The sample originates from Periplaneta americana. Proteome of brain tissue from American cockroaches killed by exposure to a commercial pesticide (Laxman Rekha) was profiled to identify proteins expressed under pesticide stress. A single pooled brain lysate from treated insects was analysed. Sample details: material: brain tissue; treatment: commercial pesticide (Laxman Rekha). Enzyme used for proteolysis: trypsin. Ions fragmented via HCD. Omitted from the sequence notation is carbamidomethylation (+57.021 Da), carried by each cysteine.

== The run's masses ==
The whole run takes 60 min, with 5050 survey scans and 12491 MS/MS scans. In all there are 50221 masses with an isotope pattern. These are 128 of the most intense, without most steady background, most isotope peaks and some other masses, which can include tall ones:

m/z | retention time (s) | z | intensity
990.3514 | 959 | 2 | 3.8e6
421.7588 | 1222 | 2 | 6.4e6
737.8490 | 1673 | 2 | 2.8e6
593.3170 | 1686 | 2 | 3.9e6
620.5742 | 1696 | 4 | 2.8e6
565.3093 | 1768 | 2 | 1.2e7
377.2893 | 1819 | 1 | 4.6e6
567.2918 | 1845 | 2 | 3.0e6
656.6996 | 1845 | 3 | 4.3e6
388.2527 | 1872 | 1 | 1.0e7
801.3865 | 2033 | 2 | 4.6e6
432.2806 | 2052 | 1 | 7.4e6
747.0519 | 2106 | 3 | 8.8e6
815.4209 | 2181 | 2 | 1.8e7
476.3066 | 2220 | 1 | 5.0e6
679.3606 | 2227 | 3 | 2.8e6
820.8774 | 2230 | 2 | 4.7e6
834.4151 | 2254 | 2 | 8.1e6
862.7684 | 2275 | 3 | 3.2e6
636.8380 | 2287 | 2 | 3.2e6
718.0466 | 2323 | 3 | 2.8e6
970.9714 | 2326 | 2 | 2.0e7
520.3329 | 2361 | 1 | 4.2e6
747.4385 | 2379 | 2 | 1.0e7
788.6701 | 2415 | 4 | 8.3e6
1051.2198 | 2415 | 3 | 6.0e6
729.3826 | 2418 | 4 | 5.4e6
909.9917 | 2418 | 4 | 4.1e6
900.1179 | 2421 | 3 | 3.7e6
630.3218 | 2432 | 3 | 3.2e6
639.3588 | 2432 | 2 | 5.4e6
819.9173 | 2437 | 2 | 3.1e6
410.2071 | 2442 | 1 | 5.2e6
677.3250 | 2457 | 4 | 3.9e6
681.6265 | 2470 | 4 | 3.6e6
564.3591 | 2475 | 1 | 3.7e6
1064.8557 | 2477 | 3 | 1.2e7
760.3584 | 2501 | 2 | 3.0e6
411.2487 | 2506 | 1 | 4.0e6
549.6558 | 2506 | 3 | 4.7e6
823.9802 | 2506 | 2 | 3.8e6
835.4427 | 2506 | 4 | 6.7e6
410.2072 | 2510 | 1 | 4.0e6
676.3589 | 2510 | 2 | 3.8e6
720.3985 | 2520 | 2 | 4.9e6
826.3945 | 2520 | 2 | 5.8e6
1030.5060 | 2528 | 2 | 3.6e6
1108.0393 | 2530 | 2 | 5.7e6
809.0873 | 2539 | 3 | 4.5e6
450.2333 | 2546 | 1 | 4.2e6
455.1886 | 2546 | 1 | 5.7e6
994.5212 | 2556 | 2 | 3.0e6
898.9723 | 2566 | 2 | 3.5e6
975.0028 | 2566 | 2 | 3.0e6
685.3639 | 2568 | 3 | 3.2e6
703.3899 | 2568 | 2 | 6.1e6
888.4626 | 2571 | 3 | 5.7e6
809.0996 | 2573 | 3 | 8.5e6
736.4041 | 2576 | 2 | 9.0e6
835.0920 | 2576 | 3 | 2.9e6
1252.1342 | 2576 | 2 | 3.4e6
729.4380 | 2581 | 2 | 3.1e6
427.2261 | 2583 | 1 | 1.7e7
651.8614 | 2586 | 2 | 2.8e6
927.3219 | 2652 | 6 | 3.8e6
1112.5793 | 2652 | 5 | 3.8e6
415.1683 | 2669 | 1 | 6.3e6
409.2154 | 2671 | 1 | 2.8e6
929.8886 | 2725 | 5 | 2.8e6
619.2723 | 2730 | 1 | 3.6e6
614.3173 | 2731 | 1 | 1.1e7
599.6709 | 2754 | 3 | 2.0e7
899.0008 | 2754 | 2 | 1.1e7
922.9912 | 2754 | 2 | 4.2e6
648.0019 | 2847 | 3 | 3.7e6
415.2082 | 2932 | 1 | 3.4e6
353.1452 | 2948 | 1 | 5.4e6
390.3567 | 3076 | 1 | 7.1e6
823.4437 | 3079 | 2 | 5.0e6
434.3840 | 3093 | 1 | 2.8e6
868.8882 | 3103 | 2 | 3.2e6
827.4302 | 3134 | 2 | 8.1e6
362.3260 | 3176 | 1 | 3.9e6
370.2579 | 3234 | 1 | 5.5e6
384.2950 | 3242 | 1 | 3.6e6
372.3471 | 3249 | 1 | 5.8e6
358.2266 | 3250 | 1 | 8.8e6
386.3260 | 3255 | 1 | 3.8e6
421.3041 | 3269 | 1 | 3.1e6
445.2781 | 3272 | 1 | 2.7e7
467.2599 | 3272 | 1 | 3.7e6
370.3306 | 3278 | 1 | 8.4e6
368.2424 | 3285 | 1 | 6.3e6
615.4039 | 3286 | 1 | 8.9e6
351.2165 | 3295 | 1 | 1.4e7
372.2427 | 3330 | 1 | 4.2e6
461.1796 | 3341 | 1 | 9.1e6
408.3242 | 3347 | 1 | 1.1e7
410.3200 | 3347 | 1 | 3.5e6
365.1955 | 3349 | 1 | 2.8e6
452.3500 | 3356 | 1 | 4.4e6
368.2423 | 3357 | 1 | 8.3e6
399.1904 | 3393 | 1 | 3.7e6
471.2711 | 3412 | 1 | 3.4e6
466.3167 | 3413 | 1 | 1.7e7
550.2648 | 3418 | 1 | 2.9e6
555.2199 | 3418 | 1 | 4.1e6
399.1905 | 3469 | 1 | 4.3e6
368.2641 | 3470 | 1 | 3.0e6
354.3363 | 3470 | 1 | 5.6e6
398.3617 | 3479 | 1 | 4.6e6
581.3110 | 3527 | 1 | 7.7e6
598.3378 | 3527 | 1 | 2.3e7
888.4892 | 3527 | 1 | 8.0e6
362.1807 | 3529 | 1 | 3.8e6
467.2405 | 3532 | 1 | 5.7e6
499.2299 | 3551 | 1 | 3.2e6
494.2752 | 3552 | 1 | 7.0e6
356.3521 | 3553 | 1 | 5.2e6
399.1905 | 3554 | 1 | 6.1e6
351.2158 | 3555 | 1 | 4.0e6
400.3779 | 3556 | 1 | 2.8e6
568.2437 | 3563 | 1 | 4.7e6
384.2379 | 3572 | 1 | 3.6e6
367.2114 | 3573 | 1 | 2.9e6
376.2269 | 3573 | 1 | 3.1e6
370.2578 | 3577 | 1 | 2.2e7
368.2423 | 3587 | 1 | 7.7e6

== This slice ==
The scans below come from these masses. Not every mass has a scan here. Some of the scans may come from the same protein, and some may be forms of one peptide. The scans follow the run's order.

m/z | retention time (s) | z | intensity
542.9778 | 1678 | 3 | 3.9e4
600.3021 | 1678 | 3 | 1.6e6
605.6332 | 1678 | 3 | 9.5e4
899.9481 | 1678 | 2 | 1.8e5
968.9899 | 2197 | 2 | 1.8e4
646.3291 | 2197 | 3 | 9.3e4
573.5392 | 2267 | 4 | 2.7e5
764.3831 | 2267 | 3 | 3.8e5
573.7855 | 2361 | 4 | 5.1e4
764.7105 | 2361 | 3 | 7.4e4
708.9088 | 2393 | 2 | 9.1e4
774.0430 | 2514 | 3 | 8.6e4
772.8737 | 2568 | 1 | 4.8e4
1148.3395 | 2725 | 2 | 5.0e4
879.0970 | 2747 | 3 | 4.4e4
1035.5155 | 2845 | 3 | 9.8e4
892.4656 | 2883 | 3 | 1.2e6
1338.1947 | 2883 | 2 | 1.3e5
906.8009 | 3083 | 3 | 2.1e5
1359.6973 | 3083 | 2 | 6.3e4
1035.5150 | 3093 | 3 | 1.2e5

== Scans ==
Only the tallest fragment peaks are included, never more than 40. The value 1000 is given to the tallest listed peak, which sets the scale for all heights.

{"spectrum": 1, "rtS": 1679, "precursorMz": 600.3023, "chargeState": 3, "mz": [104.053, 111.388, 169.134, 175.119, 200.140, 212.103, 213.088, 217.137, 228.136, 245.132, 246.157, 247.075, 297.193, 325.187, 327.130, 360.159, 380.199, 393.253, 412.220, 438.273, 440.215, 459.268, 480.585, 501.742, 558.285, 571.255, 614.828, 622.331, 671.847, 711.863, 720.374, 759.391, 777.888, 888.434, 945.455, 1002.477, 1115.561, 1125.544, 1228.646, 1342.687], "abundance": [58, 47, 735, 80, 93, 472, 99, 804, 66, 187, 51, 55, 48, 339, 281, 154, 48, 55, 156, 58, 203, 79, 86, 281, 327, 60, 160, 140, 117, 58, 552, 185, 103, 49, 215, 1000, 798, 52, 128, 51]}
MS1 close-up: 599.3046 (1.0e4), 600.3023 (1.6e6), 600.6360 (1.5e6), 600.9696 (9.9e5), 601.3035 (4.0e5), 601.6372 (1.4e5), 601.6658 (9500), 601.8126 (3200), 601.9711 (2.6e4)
Fragment assignments:
104.053: immonium M
175.119: y1
200.140: internal-NI-CO
212.103: internal-PN
213.088: internal-DP
217.137: a2
228.136: internal-NI
245.132: b2
246.157: y2
247.075: internal-MD
325.187: internal-PNI
327.130: internal-DPN
360.159: b3
380.199: y6²⁺
438.273: internal-PNII
440.215: internal-DPNI
459.268: y4
480.585: y13³⁺
501.742: y9²⁺
558.285: y10²⁺
571.255: b5
614.828: y11²⁺
622.331: y5
671.847: y12²⁺
711.863: y13-NH3²⁺
720.374: y13²⁺
759.391: y6
777.888: y14²⁺
888.434: y7
945.455: y8
1002.477: y9
1115.561: y10
1228.646: y11
1342.687: y12
Assignment: IMDPNIIGGEHYNVAR (firm, 99%)
Protein: ATP synthase subunit beta (A0A481SN44)

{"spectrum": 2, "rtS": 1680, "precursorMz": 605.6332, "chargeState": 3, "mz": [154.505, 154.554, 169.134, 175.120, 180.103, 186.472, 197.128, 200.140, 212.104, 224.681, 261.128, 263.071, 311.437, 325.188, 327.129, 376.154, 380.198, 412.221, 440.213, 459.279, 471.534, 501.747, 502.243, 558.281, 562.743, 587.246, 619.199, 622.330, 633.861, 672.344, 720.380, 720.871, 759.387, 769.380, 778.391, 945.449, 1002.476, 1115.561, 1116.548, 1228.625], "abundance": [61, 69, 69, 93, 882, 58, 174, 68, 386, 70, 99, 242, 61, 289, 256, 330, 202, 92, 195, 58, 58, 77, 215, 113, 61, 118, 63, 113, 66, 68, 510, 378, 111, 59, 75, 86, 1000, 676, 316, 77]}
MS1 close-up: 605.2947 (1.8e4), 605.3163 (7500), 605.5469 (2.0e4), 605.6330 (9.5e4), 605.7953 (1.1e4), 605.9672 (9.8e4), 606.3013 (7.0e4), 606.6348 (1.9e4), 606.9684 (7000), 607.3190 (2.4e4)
Relative to scan 1, the neutral mass is about 15.99 Da heavier. The peaks in common include that scan's y6²⁺, y8, y9, y9²⁺, y10, y10²⁺, y11 and y13²⁺. Shifted by that mass: scan 1's b2 to 261.128, b3 to 376.154, b5 to 587.246.
Fragment assignments:
175.120: y1
197.128: b2-CH4SO
212.104: internal-PN
261.128: b2
263.071: internal-M[Oxidation]D
325.188: internal-PNI
327.129: internal-DPN
376.154: b3
380.198: y6²⁺
440.213: internal-DPNI
501.747: y9²⁺
558.281: y10²⁺
587.246: b5
622.330: y5
720.380: y13²⁺
759.387: y6
769.380: y14-NH3²⁺
945.449: y8
1002.476: y9
1115.561: y10
1228.625: y11
Assignment: IM[Oxidation]DPNIIGGEHYNVAR (firm, 99%)
Protein: ATP synthase subunit beta (A0A481SN44)

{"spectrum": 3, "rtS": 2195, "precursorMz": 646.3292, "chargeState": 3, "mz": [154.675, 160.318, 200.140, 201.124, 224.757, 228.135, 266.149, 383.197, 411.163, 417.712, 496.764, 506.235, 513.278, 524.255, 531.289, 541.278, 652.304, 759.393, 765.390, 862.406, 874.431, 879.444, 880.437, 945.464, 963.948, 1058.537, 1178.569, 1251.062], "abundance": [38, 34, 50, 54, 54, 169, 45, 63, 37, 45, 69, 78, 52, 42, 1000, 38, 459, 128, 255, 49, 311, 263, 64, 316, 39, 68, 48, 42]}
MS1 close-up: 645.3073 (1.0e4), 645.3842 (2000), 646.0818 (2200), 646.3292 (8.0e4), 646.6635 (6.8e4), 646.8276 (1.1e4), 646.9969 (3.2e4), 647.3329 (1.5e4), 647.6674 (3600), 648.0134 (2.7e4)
Fragment assignments:
200.140: internal-IN-CO
201.124: internal-SI
228.135: internal-IN
266.149: y5²⁺
383.197: b7²⁺
411.163: b4
496.764: b9²⁺
506.235: b5-H2O
513.278: y5-H2O
524.255: b5
531.289: y5
652.304: b6
759.393: y7
765.390: b7
862.406: b8-NH3
874.431: y8
879.444: b8
945.464: y9
1058.537: y10
1178.569: b11
Assignment: DHASIQINIADIDPTTGR (firm, 99%)
Protein: Small ribosomal subunit protein eS21 (ANN_18981, A0ABQ8SSE0)

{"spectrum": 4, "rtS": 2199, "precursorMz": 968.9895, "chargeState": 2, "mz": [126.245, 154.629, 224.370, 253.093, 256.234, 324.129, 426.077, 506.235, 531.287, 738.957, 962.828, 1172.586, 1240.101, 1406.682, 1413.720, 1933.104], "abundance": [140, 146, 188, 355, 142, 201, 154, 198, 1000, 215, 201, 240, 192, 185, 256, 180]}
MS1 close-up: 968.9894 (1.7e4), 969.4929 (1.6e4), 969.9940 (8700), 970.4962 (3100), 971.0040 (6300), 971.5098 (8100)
Fragment assignments:
253.093: b2
324.129: b3
506.235: b5-H2O
531.287: y5
1172.586: y11
1406.682: b13
1413.720: y13
Assignment: DHASIQINIADIDPTTGR (good, 90%)
Protein: Small ribosomal subunit protein eS21 (ANN_18981, A0ABQ8SSE0)

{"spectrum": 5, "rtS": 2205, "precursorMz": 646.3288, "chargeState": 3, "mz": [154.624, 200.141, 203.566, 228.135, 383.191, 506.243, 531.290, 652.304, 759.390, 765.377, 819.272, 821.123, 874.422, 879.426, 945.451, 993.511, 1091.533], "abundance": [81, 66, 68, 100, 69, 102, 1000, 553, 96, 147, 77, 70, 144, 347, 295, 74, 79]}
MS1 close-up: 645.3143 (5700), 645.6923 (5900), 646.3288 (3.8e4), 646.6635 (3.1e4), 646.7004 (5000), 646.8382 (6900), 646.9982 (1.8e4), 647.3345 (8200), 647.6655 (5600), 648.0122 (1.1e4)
Same precursor as scan 3 and at about the same time. Shared peaks include scan 3's b6, b7, b7²⁺, b8, y5, y7, y8 and y9.
Fragment assignments:
383.191: b7²⁺
506.243: b5-H2O
531.290: y5
652.304: b6
759.390: y7
765.377: b7
874.422: y8
879.426: b8
945.451: y9
Assignment: DHASIQINIADIDPTTGR (good, 90%)
Protein: Small ribosomal subunit protein eS21 (ANN_18981, A0ABQ8SSE0)

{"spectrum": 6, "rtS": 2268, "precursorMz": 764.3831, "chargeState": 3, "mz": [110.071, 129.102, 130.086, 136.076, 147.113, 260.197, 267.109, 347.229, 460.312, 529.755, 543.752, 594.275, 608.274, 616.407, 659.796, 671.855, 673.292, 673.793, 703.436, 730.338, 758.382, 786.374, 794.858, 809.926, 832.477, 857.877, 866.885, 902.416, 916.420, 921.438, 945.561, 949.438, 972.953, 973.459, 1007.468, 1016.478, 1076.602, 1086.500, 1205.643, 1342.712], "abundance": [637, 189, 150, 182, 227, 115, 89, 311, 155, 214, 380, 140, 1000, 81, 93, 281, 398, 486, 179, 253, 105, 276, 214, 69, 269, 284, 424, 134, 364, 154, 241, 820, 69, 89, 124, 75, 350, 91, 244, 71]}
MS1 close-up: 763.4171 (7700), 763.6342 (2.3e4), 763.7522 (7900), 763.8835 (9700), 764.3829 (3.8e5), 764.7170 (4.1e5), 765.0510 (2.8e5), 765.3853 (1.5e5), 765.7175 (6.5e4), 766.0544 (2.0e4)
Fragment assignments:
110.071: immonium H
129.102: y1-H2O
130.086: y1-NH3
136.076: immonium Y
147.113: y1
260.197: y2
267.109: internal-HE
347.229: y3
460.312: y4
543.752: b9²⁺
608.274: b10²⁺
616.407: y6
671.855: y12²⁺
673.292: b6
673.793: b11²⁺
703.436: y7
730.338: b12²⁺
758.382: precursor-H2O³⁺
786.374: b7
794.858: b13²⁺
809.926: y14²⁺
832.477: y8
857.877: b15-H2O²⁺
866.885: b15²⁺
916.420: b16²⁺
921.438: a8
945.561: y9
949.438: b8
972.953: b17²⁺
973.459: b17²⁺ 13C
1007.468: b18-H2O²⁺
1016.478: b18²⁺
1076.602: y10
1086.500: b9
1205.643: y11
1342.712: y12
Assignment: TREGNDLYHEMIESGVISLK (firm, 99%)
Protein: ATP synthase subunit beta (A0A481SN44)

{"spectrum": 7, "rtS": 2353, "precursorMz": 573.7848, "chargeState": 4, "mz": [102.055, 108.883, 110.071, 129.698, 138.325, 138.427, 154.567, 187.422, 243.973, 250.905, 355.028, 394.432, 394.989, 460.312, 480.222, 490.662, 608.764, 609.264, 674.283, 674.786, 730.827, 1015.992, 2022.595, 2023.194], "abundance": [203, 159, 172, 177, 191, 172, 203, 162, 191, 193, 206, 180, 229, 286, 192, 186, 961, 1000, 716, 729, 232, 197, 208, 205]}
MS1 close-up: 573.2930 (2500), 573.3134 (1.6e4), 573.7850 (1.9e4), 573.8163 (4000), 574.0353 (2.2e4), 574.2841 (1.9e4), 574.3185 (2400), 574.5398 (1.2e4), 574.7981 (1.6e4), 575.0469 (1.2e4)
Against scan 6, this peptide measures about 0.98 Da heavier. Recurring here: scan 6's y4. Moved by the same mass, divided by the ion's charge: scan 6's b6 to 674.283, b10²⁺ to 608.764, b12²⁺ to 730.827.
Fragment assignments:
102.055: immonium E
110.071: immonium H
460.312: y4
608.764: b10²⁺
609.264: b10²⁺ 13C
674.283: b6
730.827: b12²⁺
Assignment: TREGN[Deamidated]DLYHEMIESGVISLK (tentative, 50%)
Protein: ATP synthase subunit beta (A0A481SN44), if the peptide is right

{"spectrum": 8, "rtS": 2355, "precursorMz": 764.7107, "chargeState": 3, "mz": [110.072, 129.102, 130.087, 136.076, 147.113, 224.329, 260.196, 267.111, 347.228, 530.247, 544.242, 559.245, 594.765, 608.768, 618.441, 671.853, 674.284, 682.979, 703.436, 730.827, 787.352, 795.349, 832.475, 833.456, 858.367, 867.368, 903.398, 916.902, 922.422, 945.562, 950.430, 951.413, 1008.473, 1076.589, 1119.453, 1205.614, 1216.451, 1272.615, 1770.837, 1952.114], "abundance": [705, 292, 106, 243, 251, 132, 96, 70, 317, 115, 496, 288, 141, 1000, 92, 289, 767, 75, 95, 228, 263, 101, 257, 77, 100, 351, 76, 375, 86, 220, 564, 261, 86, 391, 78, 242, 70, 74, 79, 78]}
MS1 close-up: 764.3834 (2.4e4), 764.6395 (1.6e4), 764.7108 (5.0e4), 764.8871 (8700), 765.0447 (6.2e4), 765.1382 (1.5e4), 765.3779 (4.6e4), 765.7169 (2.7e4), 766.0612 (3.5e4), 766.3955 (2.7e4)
Relative to scan 6, this peptide measures about 0.98 Da heavier. The peaks in common include that scan's y1, y2, y3, y7, y8, y9, y10 and y12²⁺. Shifted by that mass, divided by the ion's charge: scan 6's b6 to 674.284, b7 to 787.352, b8 to 950.430, b9²⁺ to 544.242, b10²⁺ to 608.768.
Fragment assignments:
110.072: immonium H
129.102: y1-H2O
130.087: y1-NH3
136.076: immonium Y
147.113: y1
260.196: y2
347.228: y3
544.242: b9²⁺
559.245: b5
608.768: b10²⁺
671.853: y12²⁺
674.284: b6
703.436: y7
730.827: b12²⁺
787.352: b7
795.349: b13²⁺
832.475: y8
858.367: b15-H2O²⁺
867.368: b15²⁺
916.902: b16²⁺
922.422: a8
945.562: y9
950.430: b8
1076.589: y10
Assignment: TREGN[Deamidated]DLYHEMIESGVISLK (good, 95%)
Protein: ATP synthase subunit beta (A0A481SN44)

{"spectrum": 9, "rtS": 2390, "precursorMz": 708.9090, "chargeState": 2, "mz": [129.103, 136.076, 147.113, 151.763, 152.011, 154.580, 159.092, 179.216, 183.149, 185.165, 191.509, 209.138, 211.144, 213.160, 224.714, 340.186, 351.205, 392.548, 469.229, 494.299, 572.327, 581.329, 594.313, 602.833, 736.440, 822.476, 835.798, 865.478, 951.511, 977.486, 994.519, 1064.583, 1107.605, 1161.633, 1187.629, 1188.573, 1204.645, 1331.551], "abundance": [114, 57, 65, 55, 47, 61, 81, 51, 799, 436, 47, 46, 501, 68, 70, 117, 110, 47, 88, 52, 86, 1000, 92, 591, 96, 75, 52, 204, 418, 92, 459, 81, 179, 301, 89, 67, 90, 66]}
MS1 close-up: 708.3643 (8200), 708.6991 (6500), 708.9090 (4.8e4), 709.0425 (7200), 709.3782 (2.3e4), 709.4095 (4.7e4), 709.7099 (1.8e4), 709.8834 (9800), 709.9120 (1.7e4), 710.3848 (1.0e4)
Fragment assignments:
129.103: y1-H2O
147.113: y1
185.165: a2
213.160: b2
340.186: internal-PLE
351.205: y3
469.229: internal-PLEE
594.313: y10-NH3²⁺
602.833: y10²⁺
736.440: y6
865.478: y7
977.486: y8-NH3
994.519: y8
1107.605: y9
1187.629: y10-NH3
1204.645: y10
Assignment: LVPLEETIK[Carbamyl]GFK (good, 90%)
Protein: ATP synthase subunit beta (A0A481SN44)

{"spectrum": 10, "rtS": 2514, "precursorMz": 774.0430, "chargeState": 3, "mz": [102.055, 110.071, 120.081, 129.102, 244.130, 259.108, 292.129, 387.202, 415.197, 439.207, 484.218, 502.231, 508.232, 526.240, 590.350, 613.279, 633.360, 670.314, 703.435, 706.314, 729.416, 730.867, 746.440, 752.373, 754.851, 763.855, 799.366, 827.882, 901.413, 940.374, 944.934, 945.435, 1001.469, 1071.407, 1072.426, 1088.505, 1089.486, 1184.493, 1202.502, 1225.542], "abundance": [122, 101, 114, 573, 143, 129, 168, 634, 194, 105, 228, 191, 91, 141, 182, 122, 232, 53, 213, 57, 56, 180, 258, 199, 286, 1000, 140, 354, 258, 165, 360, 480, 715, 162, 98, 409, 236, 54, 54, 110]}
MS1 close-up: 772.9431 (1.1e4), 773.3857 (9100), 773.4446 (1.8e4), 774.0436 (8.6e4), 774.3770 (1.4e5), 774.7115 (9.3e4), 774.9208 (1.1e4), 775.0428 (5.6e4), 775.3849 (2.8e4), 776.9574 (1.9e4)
Fragment assignments:
102.055: a1
110.071: immonium H
129.102: y1-H2O
244.130: y2-H2O
633.360: y5
729.416: y6-NH3
746.440: y6
940.374: b8-H2O
1071.407: b9-H2O
1184.493: b10-H2O
1202.502: b10
Assignment: EGNDLYHEMIESGVISLK[Carbamyl]DK (speculative, 30%)
Protein: ATP synthase subunit beta (A0A481SN44), if the peptide is right

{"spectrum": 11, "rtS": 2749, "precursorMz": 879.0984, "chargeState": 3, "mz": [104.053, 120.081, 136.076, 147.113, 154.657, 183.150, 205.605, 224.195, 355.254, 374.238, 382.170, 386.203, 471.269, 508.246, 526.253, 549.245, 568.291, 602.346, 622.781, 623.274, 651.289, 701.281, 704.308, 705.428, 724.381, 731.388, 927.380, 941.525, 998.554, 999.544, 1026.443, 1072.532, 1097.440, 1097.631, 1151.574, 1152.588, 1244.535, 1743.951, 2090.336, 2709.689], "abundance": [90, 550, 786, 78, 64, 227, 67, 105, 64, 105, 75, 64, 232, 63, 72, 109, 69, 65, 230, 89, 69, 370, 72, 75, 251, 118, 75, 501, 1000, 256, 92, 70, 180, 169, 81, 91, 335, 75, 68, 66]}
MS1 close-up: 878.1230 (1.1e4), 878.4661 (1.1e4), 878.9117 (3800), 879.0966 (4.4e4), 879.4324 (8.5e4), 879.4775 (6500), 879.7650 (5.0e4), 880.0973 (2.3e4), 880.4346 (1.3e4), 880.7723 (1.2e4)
Fragment assignments:
104.053: immonium M
120.081: immonium F
136.076: immonium Y
147.113: y1
374.238: y3
382.170: internal-DH[Oxidation]L
471.269: y8²⁺
549.245: b10²⁺
568.291: internal-PIEEV
602.346: y5
622.781: b11²⁺
701.281: b6
704.308: b12²⁺
731.388: y6
927.380: b8
941.525: y8
998.554: y9
1026.443: b9
1097.631: y10
1244.535: b11
Assignment: GDFDH[Oxidation]LPEVAFYMVGPIEEVVQK (good, 95%)
Protein: ATP synthase subunit beta (A0A481SN44)

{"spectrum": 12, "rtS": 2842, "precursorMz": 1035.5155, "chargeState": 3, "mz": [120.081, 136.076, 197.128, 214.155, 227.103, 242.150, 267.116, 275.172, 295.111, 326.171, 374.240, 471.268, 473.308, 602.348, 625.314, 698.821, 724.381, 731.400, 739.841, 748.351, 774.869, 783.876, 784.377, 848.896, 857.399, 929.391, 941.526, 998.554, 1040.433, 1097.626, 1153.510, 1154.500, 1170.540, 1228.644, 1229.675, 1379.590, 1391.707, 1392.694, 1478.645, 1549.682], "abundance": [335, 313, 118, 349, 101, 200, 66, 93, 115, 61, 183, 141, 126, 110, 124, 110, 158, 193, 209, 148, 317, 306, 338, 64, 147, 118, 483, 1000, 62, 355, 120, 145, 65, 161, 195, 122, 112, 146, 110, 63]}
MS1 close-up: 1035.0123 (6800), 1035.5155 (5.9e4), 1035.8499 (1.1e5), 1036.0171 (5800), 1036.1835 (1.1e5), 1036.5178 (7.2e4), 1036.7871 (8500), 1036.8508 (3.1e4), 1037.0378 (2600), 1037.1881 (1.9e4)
Compared with scan 11, the neutral mass is about 469.25 Da heavier. The peaks in common include scan 11's y3, y5, y6, y8, y8²⁺, y9 and y10.
Fragment assignments:
120.081: immonium F
136.076: immonium Y
214.155: a2
227.103: internal-PE
242.150: b2
275.172: y2
326.171: internal-PEV
374.240: y3
471.268: y8²⁺
473.308: y4
602.348: y5
731.400: y6
941.526: y8
998.554: y9
1097.626: y10
Assignment: QILN[Deamidated]GDFDHLPEVAFYM[Oxidation]VGPIEEVVQK (good, 85%)
Protein: ATP synthase subunit beta (A0A481SN44)

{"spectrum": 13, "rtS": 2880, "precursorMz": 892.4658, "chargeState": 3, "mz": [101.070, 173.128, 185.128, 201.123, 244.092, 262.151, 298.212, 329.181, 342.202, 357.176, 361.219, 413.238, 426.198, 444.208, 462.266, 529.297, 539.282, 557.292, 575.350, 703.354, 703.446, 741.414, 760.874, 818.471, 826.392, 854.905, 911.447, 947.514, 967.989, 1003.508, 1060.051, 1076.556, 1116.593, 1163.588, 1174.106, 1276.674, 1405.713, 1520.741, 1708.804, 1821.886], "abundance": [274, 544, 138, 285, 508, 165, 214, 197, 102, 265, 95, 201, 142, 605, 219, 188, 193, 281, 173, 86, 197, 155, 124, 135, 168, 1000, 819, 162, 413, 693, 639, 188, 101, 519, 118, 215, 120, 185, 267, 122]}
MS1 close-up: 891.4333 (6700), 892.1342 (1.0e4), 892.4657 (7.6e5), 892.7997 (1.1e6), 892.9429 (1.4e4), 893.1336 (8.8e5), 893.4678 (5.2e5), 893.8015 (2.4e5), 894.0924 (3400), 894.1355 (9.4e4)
Fragment assignments:
101.070: immonium Q
173.128: a2
185.128: internal-IA
201.123: b2
244.092: internal-QD
262.151: y2
298.212: internal-IIA
329.181: b3
342.202: internal-DII
357.176: internal-LQD
361.219: y3
413.238: internal-DIIA
426.198: b4-H2O
444.208: b4
462.266: y4
529.297: a5
539.282: b5-H2O
557.292: b5
575.350: y5
703.354: y12²⁺
703.446: y6
741.414: b7
760.874: y13²⁺
818.471: y7
826.392: y14²⁺
854.905: y15²⁺
911.447: y16²⁺
947.514: y8
967.989: y17²⁺
1003.508: y18²⁺
1060.051: y19²⁺
1076.556: y9
1116.593: y20²⁺
1163.588: y10
1174.106: y21²⁺
1276.674: y11
1405.713: y12
1520.741: y13
1708.804: y15
1821.886: y16
Assignment: SLQDIIAILGMDELSEEDKLTVSR (firm, 99%)
Protein: ATP synthase subunit beta (A0A481SN44)

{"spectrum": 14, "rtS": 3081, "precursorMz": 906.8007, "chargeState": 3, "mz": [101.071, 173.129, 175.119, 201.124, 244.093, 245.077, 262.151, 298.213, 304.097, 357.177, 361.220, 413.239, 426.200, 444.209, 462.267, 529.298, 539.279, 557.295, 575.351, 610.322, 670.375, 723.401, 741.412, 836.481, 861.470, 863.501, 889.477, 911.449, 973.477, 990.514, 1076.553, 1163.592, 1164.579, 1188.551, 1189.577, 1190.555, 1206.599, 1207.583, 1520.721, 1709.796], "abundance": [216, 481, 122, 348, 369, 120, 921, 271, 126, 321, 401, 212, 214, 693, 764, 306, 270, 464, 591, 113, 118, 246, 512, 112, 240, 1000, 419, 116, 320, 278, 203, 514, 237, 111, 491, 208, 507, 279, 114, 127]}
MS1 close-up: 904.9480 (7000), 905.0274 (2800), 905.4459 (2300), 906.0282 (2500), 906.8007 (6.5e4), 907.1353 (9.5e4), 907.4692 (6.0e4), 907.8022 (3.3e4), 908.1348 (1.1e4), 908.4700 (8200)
Fragment assignments: nothing assigned
Assignment: unknown

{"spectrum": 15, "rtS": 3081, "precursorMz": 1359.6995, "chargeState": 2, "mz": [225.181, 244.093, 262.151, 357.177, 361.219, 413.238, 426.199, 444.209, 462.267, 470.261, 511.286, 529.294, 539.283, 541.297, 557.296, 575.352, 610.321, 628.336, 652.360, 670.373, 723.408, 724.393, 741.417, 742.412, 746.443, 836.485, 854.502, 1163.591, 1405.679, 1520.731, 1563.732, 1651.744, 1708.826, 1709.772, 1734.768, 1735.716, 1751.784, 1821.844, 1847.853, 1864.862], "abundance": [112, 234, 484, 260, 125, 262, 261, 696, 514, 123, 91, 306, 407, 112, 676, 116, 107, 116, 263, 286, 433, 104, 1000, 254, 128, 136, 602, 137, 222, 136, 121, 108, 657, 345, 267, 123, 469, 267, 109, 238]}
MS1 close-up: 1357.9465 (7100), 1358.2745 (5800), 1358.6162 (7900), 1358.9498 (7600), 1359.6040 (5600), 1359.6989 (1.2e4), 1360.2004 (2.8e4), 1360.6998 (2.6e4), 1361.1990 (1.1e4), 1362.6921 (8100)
Fragment assignments:
244.093: internal-QD
262.151: y2
357.177: internal-LQD
361.219: y3
413.238: internal-DIIA
426.199: b4-H2O
444.209: b4
462.267: y4
470.261: internal-LQDI
529.294: a5
539.283: b5-H2O
557.296: b5
575.352: y5
652.360: b6-H2O
670.373: b6
723.408: b7-H2O
724.393: b7-NH3
741.417: b7
746.443: y6
836.485: b8-H2O
854.502: b8
1563.732: y13
1734.768: y15-NH3
1751.784: y15
1847.853: y16-NH3
1864.862: y16
Assignment: SLQDIIAILGMDELSEEDK[Carbamyl]LTVSR (speculative, 30%)
Protein: ATP synthase subunit beta (A0A481SN44), if the peptide is right

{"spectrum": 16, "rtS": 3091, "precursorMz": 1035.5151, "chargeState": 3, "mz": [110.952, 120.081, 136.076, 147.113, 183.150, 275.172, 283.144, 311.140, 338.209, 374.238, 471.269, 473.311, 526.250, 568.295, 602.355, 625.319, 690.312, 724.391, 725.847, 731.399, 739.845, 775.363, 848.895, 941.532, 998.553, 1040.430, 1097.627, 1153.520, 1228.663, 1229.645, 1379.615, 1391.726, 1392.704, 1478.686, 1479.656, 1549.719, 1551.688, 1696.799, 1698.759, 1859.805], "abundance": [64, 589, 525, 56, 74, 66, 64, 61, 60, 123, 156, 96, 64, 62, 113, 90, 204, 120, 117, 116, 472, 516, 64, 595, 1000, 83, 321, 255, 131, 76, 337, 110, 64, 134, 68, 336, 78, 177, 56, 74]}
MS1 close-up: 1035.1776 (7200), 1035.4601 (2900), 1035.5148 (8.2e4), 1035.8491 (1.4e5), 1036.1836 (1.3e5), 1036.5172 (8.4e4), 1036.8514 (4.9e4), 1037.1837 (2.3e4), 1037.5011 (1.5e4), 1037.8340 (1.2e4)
The same precursor as scan 12, but 4 min later. Recurring here: that scan's y3, y4, y5, y6, y8, y8²⁺, y9 and y10.
Fragment assignments:
120.081: immonium F
136.076: immonium Y
147.113: y1
275.172: y2
283.144: internal-FY-CO
311.140: internal-FY
338.209: b3-NH3
374.238: y3
471.269: y8²⁺
473.311: y4
602.355: y5
731.399: y6
941.532: y8
998.553: y9
1097.627: y10
Assignment: QILN[Deamidated]GDFDHLPEVAFYM[Oxidation]VGPIEEVVQK (fair, 65%); else Q[Deamidated]ILNGDFDHLPEVAFYM[Oxidation]VGPIEEVVQK (speculative, 10%); else QILNGDFDH[Oxidation]LPEVAFYMVGPIEEVVQK selected as M+1 (speculative, 10%)
Protein: ATP synthase subunit beta (A0A481SN44)

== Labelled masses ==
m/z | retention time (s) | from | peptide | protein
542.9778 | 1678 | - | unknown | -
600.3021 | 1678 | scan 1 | IMDPNIIGGEHYNVAR | ATP synthase subunit beta (A0A481SN44)
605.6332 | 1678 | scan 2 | IM[Oxidation]DPNIIGGEHYNVAR | ATP synthase subunit beta (A0A481SN44)
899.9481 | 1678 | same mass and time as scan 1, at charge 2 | IMDPNIIGGEHYNVAR | ATP synthase subunit beta (A0A481SN44)
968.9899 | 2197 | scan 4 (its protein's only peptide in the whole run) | DHASIQINIADIDPTTGR | Small ribosomal subunit protein eS21 (A0ABQ8SSE0) (rests on one peptide)
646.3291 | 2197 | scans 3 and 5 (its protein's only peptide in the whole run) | DHASIQINIADIDPTTGR | Small ribosomal subunit protein eS21 (A0ABQ8SSE0) (rests on one peptide)
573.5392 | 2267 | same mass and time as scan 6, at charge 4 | TREGNDLYHEMIESGVISLK | ATP synthase subunit beta (A0A481SN44)
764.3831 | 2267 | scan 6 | TREGNDLYHEMIESGVISLK | ATP synthase subunit beta (A0A481SN44)
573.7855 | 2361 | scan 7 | TREGN[Deamidated]DLYHEMIESGVISLK (uncertain) | ATP synthase subunit beta (A0A481SN44), if the peptide is right
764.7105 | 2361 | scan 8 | TREGN[Deamidated]DLYHEMIESGVISLK | ATP synthase subunit beta (A0A481SN44)
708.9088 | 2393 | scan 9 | LVPLEETIK[Carbamyl]GFK | ATP synthase subunit beta (A0A481SN44)
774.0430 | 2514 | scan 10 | EGNDLYHEMIESGVISLK[Carbamyl]DK (only a guess) | ATP synthase subunit beta (A0A481SN44), if the peptide is right
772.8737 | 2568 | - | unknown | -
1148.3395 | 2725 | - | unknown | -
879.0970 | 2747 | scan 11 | GDFDH[Oxidation]LPEVAFYMVGPIEEVVQK | ATP synthase subunit beta (A0A481SN44)
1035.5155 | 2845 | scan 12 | QILN[Deamidated]GDFDHLPEVAFYM[Oxidation]VGPIEEVVQK | ATP synthase subunit beta (A0A481SN44)
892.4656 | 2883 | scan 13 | SLQDIIAILGMDELSEEDKLTVSR | ATP synthase subunit beta (A0A481SN44)
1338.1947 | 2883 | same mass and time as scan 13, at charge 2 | SLQDIIAILGMDELSEEDKLTVSR | ATP synthase subunit beta (A0A481SN44)
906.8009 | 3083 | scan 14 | unknown | -
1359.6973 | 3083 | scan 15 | SLQDIIAILGMDELSEEDK[Carbamyl]LTVSR (only a guess) | ATP synthase subunit beta (A0A481SN44), if the peptide is right
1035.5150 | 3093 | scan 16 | QILN[Deamidated]GDFDHLPEVAFYM[Oxidation]VGPIEEVVQK (modification uncertain) | ATP synthase subunit beta (A0A481SN44)

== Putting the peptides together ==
- Scans 1, 2, 6, 8, 9, 11, 12, 13 and 16: 6 peptides of ATP synthase subunit beta (A0A481SN44). These scans cover residues 65-84, 232-247, 258-281 and 306-344 of its 353 residues. Scans 7, 10 and 15 may belong here too.